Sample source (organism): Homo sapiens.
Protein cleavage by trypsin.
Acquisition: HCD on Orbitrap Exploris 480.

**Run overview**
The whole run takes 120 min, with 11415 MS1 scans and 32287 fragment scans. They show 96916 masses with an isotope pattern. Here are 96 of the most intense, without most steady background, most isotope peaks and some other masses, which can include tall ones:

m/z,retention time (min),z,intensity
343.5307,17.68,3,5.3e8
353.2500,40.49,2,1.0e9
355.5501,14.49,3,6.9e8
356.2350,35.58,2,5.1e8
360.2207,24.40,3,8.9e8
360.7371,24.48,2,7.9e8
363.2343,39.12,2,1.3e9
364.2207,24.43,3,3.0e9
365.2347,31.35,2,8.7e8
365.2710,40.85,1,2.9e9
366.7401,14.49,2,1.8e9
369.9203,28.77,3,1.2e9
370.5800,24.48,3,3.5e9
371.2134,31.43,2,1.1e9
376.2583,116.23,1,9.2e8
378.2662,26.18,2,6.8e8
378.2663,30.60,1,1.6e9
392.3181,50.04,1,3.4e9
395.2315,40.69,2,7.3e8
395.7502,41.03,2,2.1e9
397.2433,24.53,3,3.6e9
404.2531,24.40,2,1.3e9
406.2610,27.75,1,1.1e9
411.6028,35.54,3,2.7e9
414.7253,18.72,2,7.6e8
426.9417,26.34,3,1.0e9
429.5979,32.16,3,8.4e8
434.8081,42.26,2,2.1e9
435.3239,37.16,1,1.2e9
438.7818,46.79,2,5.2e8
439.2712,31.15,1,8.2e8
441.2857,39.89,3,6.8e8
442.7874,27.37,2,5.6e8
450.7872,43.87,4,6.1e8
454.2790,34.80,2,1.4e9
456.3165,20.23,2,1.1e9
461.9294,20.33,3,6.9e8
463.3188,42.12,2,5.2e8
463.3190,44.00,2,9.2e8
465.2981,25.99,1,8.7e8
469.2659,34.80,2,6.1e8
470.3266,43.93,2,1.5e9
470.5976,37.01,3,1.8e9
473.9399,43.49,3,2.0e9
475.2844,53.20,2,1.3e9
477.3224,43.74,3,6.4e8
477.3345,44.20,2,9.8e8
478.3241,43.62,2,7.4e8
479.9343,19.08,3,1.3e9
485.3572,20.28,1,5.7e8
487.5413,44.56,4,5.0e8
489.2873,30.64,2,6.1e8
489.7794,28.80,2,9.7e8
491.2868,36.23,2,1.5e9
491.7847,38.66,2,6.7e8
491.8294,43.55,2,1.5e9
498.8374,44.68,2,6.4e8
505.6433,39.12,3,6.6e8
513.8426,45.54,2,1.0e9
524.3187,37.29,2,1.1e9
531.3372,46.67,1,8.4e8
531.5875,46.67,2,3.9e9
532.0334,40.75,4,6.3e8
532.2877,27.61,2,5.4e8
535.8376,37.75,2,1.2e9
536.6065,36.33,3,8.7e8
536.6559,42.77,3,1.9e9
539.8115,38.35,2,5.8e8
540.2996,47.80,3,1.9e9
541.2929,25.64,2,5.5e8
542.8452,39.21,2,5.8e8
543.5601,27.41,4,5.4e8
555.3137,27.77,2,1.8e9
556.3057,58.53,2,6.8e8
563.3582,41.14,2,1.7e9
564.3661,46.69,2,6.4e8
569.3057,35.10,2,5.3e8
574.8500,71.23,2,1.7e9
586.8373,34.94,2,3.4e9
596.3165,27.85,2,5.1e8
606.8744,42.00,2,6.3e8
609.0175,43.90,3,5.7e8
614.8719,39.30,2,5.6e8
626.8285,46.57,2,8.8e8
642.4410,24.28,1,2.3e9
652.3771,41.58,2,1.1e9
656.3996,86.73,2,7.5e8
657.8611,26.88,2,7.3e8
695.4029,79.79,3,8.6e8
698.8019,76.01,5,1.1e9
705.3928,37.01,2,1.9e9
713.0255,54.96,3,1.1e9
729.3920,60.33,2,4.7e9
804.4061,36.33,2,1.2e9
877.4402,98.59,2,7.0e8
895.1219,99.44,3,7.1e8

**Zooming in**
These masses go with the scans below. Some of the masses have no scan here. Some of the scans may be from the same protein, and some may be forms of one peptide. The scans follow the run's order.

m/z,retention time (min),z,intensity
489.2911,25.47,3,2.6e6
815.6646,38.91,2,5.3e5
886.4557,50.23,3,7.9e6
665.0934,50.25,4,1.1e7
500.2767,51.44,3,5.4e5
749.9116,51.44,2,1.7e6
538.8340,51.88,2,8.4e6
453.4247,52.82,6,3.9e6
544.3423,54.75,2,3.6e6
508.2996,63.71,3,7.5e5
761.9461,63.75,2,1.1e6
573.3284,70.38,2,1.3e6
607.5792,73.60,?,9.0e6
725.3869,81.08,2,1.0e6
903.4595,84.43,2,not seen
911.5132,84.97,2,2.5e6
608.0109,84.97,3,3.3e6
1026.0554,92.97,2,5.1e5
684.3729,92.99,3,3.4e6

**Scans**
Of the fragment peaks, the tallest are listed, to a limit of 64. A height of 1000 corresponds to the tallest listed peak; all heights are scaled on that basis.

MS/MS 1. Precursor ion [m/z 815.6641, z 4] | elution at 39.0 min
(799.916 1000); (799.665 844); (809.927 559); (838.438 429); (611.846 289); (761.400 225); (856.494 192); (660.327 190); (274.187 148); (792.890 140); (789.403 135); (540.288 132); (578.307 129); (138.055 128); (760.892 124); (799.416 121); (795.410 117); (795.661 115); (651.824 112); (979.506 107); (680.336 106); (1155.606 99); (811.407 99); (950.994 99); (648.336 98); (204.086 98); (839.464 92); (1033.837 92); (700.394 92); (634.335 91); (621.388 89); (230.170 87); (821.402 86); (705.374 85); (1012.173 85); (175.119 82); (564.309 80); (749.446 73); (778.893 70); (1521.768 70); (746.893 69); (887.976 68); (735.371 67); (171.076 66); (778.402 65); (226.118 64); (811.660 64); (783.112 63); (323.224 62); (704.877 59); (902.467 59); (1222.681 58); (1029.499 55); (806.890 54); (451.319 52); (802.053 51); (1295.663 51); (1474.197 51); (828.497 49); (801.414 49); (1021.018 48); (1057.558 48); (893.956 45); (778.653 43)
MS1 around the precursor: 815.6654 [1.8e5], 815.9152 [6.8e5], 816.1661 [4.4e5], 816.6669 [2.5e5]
Proposed sequence: (+304.21)-RGPP(+15.99)GAP(+15.99)GEM(+15.99)GPQGPP(+15.99)GEP(+15.99)GFRGAP(+15.99)GK(+304.21) - likely
Fragment annotation: internal-P(+15.99)G (171.076) | internal-PQ (226.118) | y1 (451.319) | y13+++ (540.288) | b9++ (578.307) | y9++ (611.846) | y3 (621.388) | y16+++ (634.335) | b10++ (651.824) | b11++ (680.336) | y11++ (704.877) | y11++ isotope (705.374) | y5 (749.446) | y12++ (761.400) | b13++ (792.890) | parent-CH4SO++++ (799.665) | parent-CH4SO++++ isotope (799.916) | y13-NH3++ (801.414) | y21+++ (802.053) | y13++ (809.927) | parent-NH3++++ (811.407) | parent-NH3++++ isotope (811.660) | b14++ (821.402) | a6 (828.497) | y14++ (838.438) | b6-NH3 (839.464) | b6 (856.494) | y15-NH3++ (893.956) | y15++ (902.467) | y16++ (950.994) | y17++ (979.506) | b9 (1155.606) | y9 (1222.681) | b11-CH4SO (1295.663)

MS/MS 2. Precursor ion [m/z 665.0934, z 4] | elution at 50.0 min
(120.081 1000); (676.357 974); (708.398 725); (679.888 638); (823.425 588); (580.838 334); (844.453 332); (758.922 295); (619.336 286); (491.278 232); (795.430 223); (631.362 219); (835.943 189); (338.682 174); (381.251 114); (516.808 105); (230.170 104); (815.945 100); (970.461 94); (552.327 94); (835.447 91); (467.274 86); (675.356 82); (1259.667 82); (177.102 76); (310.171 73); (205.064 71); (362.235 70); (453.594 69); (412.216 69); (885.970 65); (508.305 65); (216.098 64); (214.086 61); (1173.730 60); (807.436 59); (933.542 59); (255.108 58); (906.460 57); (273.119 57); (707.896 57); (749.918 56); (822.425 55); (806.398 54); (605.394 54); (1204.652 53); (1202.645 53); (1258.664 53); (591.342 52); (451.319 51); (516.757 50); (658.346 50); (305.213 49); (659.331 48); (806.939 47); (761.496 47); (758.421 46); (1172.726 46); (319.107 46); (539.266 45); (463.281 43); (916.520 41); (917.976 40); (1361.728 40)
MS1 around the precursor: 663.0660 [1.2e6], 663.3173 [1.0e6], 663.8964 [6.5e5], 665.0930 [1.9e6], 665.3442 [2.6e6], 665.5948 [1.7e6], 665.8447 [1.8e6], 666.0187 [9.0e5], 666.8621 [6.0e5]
Proposed sequence: (+304.21)-GEQGFM(+15.99)GNTGPTGAVGDRGPK(+304.21) - near certain
Fragment annotation: imm F (120.081) | internal-M(+15.99)G (205.064) | internal-NT (216.098) | internal-GNT-H2O (255.108) | internal-GNT (273.119) | intact tag (305.213) | internal-M(+15.99)GN (319.107) | b1 (362.235) | y4++ (381.251) | y1 (451.319) | y11+++ (453.594) | a2 (463.281) | y6++ (467.274) | b2 (491.278) | y7++ (516.808) | y8++ (552.327) | y9++ (580.838) | a3 (591.342) | y3 (605.394) | b3 (619.336) | y10++ (631.362) | b4-H2O (658.346) | b4-NH3 (659.331) | b4 (676.357) | y11++ (679.888) | y12++ (708.398) | y13-H2O++ (749.918) | y13++ (758.922) | y4 (761.496) | a5 (795.430) | b5-NH3 (806.398) | y14-H2O++ (806.939) | y14-NH3++ (807.436) | y14++ (815.945) | b5 (823.425) | y15-H2O++ (835.447) | y15-NH3++ (835.943) | y15++ (844.453) | y16-CH4SO++ (885.970) | b6-CH4SO (906.460) | y6-NH3 (916.520) | y16++ (917.976) | y6 (933.542) | b6 (970.461)

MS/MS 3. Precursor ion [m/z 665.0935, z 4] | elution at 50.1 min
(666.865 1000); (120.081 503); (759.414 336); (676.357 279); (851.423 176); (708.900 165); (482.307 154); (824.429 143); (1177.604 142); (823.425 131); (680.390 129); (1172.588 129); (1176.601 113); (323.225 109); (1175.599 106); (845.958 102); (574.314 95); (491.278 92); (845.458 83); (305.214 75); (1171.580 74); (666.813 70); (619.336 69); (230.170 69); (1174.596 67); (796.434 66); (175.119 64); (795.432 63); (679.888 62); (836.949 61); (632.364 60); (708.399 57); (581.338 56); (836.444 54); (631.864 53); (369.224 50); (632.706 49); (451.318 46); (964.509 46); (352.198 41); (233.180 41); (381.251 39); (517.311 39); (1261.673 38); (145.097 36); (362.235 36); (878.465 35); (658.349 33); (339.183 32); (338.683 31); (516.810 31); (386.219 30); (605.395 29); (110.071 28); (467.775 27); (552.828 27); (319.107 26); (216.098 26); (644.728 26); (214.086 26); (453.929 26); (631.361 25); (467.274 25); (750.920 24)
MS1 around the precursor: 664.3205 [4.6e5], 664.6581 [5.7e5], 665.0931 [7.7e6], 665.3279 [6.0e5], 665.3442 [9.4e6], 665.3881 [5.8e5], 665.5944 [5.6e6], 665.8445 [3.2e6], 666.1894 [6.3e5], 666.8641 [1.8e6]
Same precursor as scan 2 and at about the same time. Shared peaks include scan 2's y1, y3, y4++, y6++, y7++, y10++, y11++ and y12++.
Proposed sequence: (+304.21)-GEQGFM(+15.99)GNTGPTGAVGDRGPK(+304.21) - near certain
Fragment annotation: imm F (120.081) | intact tag (305.214) | internal-M(+15.99)GN (319.107) | b1 (362.235) | y4++ (381.251) | y1 (451.318) | y6++ (467.274) | y6++ isotope (467.775) | b2 (491.278) | y7++ (516.810) | y7++ isotope (517.311) | y3 (605.395) | b3 (619.336) | y10++ (631.361) | b4-H2O (658.349) | b4 (676.357) | y11++ (679.888) | y12++ (708.399) | a5 (795.432) | b5 (823.425)

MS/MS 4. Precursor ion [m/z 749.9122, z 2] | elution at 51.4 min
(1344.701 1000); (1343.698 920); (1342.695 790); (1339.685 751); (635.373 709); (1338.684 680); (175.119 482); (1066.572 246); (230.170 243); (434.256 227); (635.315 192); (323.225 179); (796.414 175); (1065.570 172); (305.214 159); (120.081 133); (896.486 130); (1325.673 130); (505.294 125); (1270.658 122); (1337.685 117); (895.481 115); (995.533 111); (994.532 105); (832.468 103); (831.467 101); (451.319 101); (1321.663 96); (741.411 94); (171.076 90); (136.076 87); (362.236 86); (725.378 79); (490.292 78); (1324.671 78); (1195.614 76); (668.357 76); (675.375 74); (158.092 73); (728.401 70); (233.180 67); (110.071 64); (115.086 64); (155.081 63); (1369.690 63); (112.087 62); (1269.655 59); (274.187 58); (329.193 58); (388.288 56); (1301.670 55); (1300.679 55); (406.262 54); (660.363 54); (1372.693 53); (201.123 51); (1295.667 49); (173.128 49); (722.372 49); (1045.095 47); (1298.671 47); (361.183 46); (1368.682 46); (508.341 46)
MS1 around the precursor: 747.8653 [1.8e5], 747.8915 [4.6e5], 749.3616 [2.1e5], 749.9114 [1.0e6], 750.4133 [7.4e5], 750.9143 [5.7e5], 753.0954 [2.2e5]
Proposed sequence: (+304.21)-EAYGAVTQTVR - near certain
Fragment annotation: imm R-NH3 (112.087) | imm Y (136.076) | y1-NH3 (158.092) | y1 (175.119) | y2 (274.187) | intact tag (305.214) | a1 (406.262) | b1 (434.256) | b2 (505.294) | b3 (668.357) | b4 (725.378) | b5 (796.414) | y8 (831.467) | y8 isotope (832.468) | b6 (895.481) | b6 isotope (896.486) | y9 (994.532) | y9 isotope (995.533) | y10 (1065.570)

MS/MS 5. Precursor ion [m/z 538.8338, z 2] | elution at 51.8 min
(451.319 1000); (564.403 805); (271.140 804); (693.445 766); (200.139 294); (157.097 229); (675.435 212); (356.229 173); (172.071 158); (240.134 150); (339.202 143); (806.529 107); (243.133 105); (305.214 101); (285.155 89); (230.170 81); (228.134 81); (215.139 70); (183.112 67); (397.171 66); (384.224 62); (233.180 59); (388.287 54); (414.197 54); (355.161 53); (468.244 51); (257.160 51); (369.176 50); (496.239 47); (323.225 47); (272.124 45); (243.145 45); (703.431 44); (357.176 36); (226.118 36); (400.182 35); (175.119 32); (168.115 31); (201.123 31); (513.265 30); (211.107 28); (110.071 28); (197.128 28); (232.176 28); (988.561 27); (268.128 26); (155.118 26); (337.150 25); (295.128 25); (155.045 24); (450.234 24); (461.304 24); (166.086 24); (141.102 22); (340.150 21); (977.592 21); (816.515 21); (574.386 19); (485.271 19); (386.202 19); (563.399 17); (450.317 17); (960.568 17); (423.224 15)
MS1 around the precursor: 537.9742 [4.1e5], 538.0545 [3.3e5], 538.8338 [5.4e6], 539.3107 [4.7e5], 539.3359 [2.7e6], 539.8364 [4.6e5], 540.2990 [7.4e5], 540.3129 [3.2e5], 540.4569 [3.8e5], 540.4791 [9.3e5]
Proposed sequence: VGNIEIK(+304.21) - near certain
Fragment annotation: b2 (157.097) | internal-GN (172.071) | internal-NI-CO (200.139) | internal-IE-CO (215.139) | internal-NI (228.134) | internal-IE (243.133) | a3 (243.145) | b3 (271.140) | internal-GNI (285.155) | intact tag (305.214) | a4 (356.229) | internal-NIE (357.176) | b4 (384.224) | internal-GNIE (414.197) | y1 (451.319) | a5 (485.271) | b5-NH3 (496.239) | b5 (513.265) | y2 (564.403) | y3-H2O (675.435) | y3 (693.445) | y4 (806.529) | y6-NH3 (960.568) | y6 (977.592)

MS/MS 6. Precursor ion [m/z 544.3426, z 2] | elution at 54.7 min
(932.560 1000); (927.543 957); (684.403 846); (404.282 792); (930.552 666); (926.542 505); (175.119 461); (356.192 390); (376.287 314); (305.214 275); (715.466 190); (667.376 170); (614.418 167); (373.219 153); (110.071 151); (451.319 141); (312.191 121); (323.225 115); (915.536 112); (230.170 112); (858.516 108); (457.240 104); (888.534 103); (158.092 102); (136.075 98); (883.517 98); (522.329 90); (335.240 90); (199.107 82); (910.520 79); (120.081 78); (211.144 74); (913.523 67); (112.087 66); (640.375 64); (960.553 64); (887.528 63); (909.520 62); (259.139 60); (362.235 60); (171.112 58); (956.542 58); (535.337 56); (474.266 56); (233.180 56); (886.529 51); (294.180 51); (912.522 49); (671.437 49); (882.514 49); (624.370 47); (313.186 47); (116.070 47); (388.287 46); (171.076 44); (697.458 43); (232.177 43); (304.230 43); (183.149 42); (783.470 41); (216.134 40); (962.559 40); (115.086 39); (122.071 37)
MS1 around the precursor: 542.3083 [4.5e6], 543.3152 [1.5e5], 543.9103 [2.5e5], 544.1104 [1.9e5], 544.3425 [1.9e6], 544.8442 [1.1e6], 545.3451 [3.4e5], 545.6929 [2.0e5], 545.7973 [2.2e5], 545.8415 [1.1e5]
Proposed sequence: (+304.21)-VPLTPTR - very likely
Fragment annotation: imm R-NH3 (112.087) | y1-NH3 (158.092) | y1 (175.119) | y2-NH3 (259.139) | y5++ (294.180) | intact tag (305.214) | internal-PLT (312.191) | y3-NH3 (356.192) | y3 (373.219) | a1 (376.287) | b1 (404.282) | y4-NH3 (457.240) | y4 (474.266) | parent-H2O++ (535.337) | b3 (614.418) | y6-NH3 (667.376) | y6 (684.403) | b4-H2O (697.458) | b4 (715.466)

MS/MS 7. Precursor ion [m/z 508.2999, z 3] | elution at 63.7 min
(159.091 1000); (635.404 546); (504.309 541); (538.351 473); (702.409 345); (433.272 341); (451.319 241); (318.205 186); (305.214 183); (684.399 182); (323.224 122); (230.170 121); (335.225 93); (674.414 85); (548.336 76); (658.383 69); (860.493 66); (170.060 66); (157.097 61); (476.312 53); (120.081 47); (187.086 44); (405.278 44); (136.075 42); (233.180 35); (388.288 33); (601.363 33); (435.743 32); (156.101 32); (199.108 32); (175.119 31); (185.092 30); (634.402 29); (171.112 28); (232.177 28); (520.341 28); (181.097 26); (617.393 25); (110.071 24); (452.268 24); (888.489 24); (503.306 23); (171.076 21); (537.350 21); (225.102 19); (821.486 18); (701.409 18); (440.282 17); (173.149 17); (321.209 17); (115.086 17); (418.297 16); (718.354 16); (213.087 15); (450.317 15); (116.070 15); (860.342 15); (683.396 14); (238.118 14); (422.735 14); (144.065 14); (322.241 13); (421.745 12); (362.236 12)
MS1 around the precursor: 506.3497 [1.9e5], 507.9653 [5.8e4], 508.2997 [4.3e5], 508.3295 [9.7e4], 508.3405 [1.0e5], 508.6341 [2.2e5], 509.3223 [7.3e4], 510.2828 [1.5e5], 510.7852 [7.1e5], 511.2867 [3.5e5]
Proposed sequence: (+304.21)-QAPTWPSK(+304.21) - near certain
Fragment annotation: internal-PS-CO (157.097) | imm W (159.091) | internal-PT-CO (171.112) | internal-PT-H2O (181.097) | internal-PS (185.092) | internal-PT (199.108) | intact tag (305.214) | y3++ (318.205) | a1 (405.278) | b1 (433.272) | y1 (451.319) | a2 (476.312) | b2 (504.309) | y2-H2O (520.341) | y2 (538.351) | b3 (601.363) | y3-H2O (617.393) | y3 (635.404) | a4 (674.414) | b4-H2O (684.399) | b4 (702.409) | y4 (821.486) | a5 (860.493) | b5 (888.489)

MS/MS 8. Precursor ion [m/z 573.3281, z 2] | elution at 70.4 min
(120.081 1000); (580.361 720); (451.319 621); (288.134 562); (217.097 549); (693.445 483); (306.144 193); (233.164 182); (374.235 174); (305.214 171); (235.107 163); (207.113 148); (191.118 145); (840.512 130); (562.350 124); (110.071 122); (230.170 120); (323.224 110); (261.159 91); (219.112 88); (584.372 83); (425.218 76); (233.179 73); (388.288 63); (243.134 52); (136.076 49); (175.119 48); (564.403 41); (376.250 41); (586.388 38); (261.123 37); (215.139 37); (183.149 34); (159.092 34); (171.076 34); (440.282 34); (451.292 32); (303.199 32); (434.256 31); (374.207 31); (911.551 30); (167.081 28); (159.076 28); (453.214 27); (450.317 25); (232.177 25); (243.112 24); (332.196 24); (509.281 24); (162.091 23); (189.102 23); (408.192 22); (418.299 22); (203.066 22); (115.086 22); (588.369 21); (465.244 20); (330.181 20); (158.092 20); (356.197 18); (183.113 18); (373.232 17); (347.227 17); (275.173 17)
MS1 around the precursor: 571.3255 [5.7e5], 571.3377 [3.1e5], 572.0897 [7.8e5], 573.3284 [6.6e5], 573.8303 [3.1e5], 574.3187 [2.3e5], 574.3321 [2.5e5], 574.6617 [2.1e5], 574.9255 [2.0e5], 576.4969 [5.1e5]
Proposed sequence: FSAFLEK(+304.21) - near certain
Fragment annotation: imm F (120.081) | internal-SA (159.076) | internal-AF-CO (191.118) | a2 (207.113) | internal-LE-CO (215.139) | b2-H2O (217.097) | internal-AF (219.112) | internal-FL-CO (233.164) | b2 (235.107) | internal-LE (243.134) | internal-FL (261.159) | b3-H2O (288.134) | intact tag (305.214) | b3 (306.144) | internal-AFL (332.196) | a4 (425.218) | y1 (451.319) | b4 (453.214) | y2-H2O (562.350) | y2 (580.361) | y3 (693.445) | y4 (840.512) | y5 (911.551)

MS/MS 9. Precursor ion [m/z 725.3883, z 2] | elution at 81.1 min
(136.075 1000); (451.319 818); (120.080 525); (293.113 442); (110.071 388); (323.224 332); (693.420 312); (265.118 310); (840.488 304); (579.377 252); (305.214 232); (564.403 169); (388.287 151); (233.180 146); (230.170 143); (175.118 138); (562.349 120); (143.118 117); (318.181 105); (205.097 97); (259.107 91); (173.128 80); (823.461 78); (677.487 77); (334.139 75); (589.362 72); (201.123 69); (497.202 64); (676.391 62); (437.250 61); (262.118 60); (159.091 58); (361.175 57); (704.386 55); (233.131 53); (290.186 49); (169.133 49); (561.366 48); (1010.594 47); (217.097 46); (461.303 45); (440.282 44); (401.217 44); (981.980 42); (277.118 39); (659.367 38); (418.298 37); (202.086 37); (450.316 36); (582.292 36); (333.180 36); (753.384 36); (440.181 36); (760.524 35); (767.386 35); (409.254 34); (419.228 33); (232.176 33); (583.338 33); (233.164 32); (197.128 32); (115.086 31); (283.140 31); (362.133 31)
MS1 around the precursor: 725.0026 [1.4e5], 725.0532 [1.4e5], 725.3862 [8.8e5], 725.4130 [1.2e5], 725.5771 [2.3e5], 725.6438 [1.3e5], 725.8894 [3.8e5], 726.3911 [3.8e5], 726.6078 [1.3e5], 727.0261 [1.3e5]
Proposed sequence: YEFGIFNQK(+304.21) - near certain
Fragment annotation: imm F (120.080) | imm Y (136.075) | internal-FG (205.097) | internal-EF-H2O (259.107) | internal-FN (262.118) | a2 (265.118) | internal-EF (277.118) | b2 (293.113) | intact tag (305.214) | internal-FGI (318.181) | internal-EFG (334.139) | b3 (440.181) | y1 (451.319) | b4 (497.202) | y2-H2O (561.366) | y2-NH3 (562.349) | y2 (579.377) | y3-NH3 (676.391) | y3 (693.420) | y4-NH3 (823.461) | y4 (840.488) | y6 (1010.594)

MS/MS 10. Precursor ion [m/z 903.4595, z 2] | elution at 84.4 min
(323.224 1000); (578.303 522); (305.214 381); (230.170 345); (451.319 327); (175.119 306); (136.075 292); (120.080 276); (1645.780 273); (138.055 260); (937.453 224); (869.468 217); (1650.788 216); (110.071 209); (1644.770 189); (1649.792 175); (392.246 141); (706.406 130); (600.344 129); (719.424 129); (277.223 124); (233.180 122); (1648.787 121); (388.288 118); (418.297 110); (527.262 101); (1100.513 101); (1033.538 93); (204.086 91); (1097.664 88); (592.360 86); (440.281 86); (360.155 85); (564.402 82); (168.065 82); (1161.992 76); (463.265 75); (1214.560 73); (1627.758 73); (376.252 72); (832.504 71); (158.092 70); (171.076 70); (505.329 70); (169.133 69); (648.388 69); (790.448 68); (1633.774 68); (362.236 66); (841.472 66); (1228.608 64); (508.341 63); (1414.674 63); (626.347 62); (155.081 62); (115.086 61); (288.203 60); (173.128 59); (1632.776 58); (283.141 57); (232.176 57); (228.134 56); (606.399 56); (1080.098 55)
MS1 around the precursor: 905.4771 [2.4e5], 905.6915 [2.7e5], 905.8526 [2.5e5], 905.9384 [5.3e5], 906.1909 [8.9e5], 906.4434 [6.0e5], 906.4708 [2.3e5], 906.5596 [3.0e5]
Proposed sequence: (+304.21)-SLSNYPFDFQGAR - near certain
Fragment annotation: imm F (120.080) | imm Y (136.075) | y1-NH3 (158.092) | y1 (175.119) | intact tag (305.214) | internal-PFD (360.155) | b1 (392.246) | b2 (505.329) | y5 (578.303) | b3 (592.360) | b4 (706.406) | a5 (841.472) | b5 (869.468) | y8 (937.453) | y9 (1100.513) | y10 (1214.560) | b8 (1228.608) | y12 (1414.674)

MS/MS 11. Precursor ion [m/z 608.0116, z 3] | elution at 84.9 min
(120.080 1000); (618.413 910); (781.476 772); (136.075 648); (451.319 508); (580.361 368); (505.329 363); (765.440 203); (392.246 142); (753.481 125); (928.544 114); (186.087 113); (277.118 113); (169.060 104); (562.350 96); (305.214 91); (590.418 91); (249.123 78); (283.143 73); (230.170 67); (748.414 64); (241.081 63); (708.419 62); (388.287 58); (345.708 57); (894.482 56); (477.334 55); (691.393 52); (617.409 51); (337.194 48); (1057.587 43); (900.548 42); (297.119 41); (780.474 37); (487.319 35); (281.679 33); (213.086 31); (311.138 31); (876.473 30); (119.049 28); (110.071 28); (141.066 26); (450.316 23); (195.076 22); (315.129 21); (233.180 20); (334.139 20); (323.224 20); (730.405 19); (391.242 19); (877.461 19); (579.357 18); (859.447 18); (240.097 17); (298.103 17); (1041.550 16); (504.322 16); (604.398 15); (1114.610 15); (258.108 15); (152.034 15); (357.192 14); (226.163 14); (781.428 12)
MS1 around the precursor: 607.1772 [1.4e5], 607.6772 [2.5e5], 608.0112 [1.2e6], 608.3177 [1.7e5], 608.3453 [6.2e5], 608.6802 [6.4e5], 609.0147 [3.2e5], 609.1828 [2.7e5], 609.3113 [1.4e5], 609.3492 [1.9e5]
Proposed sequence: (+304.21)-SLLYFEGQEK(+304.21) - near certain
Fragment annotation: imm F (120.080) | imm Y (136.075) | internal-GQ (186.087) | y1++ (226.163) | internal-QE-H2O (240.097) | internal-FE-CO (249.123) | internal-QE (258.108) | internal-FE (277.118) | y2-H2O++ (281.679) | internal-YF-CO (283.143) | internal-EGQ-H2O (297.119) | intact tag (305.214) | internal-YF (311.138) | internal-EGQ (315.129) | internal-FEG (334.139) | y3-H2O++ (345.708) | b1 (392.246) | y1 (451.319) | a2 (477.334) | b2-H2O (487.319) | b2 (505.329) | y2-H2O (562.350) | y2 (580.361) | a3 (590.418) | b3 (618.413) | y3-NH3 (691.393) | y3 (708.419) | y4-NH3 (748.414) | a4 (753.481) | y4 (765.440) | b4 (781.476) | y5-H2O (876.473) | y5-NH3 (877.461) | y5 (894.482) | a5 (900.548) | b5 (928.544) | y6 (1041.550) | b6 (1057.587) | b7 (1114.610)

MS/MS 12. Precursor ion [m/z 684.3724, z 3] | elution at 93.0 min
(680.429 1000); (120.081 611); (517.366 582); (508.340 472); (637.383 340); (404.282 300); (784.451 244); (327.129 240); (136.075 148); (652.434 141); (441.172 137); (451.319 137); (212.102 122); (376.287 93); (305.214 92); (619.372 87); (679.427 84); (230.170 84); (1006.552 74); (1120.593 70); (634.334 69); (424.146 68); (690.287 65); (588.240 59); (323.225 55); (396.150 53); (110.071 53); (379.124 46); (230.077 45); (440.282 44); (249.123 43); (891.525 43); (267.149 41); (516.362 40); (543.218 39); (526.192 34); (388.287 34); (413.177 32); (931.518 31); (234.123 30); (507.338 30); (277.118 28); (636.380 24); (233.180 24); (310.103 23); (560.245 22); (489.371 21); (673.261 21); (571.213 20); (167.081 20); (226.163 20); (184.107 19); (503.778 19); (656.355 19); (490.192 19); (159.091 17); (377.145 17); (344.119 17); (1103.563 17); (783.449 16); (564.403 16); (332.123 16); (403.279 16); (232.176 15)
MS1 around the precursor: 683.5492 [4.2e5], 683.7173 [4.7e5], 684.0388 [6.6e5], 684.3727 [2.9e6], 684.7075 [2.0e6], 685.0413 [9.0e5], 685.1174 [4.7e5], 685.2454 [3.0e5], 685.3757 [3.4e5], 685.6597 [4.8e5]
Proposed sequence: (+304.21)-VLYPNDNFFEGK(+304.21) - near certain
Fragment annotation: imm F (120.081) | imm Y (136.075) | internal-PN-CO (184.107) | internal-PN (212.102) | y1++ (226.163) | internal-ND (230.077) | internal-FE-CO (249.123) | internal-FE (277.118) | intact tag (305.214) | internal-PND (327.129) | internal-NDN (344.119) | a1 (376.287) | internal-DNF (377.145) | b1 (404.282) | internal-PNDN (441.172) | y1 (451.319) | a2 (489.371) | internal-YPND (490.192) | y2 (508.340) | b2 (517.366) | internal-PNDNF (588.240) | y3-H2O (619.372) | y3 (637.383) | a3 (652.434) | b3 (680.429) | y4 (784.451) | b5 (891.525) | y5 (931.518) | b6 (1006.552) | b7-NH3 (1103.563) | b7 (1120.593)

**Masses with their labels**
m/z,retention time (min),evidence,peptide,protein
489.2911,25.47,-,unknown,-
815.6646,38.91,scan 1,(+304.21)-RGPP(+15.99)GAP(+15.99)GEM(+15.99)GPQGPP(+15.99)GEP(+15.99)GFRGAP(+15.99)GK(+304.21) (uncertain),"COL4A2, if the peptide is right"
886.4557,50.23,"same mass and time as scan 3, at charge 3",(+304.21)-GEQGFM(+15.99)GNTGPTGAVGDRGPK(+304.21),COL4A2
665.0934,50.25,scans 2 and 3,(+304.21)-GEQGFM(+15.99)GNTGPTGAVGDRGPK(+304.21),COL4A2
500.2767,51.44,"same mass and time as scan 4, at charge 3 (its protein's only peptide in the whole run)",(+304.21)-EAYGAVTQTVR,PMVK (rests on one peptide)
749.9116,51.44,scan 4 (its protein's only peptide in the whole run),(+304.21)-EAYGAVTQTVR,PMVK (rests on one peptide)
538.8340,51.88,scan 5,VGNIEIK(+304.21),ACTR2
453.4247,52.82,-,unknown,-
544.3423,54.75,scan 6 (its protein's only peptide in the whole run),(+304.21)-VPLTPTR,TNS3 (rests on one peptide)
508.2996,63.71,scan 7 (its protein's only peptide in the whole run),(+304.21)-QAPTWPSK(+304.21),LORICRIN (rests on one peptide)
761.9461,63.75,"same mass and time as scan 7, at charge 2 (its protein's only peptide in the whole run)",(+304.21)-QAPTWPSK(+304.21),LORICRIN (rests on one peptide)
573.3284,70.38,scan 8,FSAFLEK(+304.21),PYGB
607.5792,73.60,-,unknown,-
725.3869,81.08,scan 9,YEFGIFNQK(+304.21),PYGB (or a close relative)
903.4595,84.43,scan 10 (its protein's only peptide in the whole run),(+304.21)-SLSNYPFDFQGAR,ENTPD1 (rests on one peptide)
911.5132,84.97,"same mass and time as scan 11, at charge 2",(+304.21)-SLLYFEGQEK(+304.21),COL4A2
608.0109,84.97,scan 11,(+304.21)-SLLYFEGQEK(+304.21),COL4A2
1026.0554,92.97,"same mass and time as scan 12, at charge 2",(+304.21)-VLYPNDNFFEGK(+304.21),PYGB (or a close relative)
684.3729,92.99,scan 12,(+304.21)-VLYPNDNFFEGK(+304.21),PYGB (or a close relative)

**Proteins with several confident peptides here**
- Scans 2, 3 and 11: 2 peptides of Collagen alpha-2(IV) chain (COL4A2, P08572). These scans cover residues 1350-1370 and 1516-1525 of its 1712 residues. Scan 1 may belong here too.
- Scans 8, 9 and 12: 3 peptides of Glycogen phosphorylase, brain form (PYGB, P11216). These scans cover residues 162-170, 279-290 and 546-552 of its 843 residues. 2 of the peptides could also come from a close relative.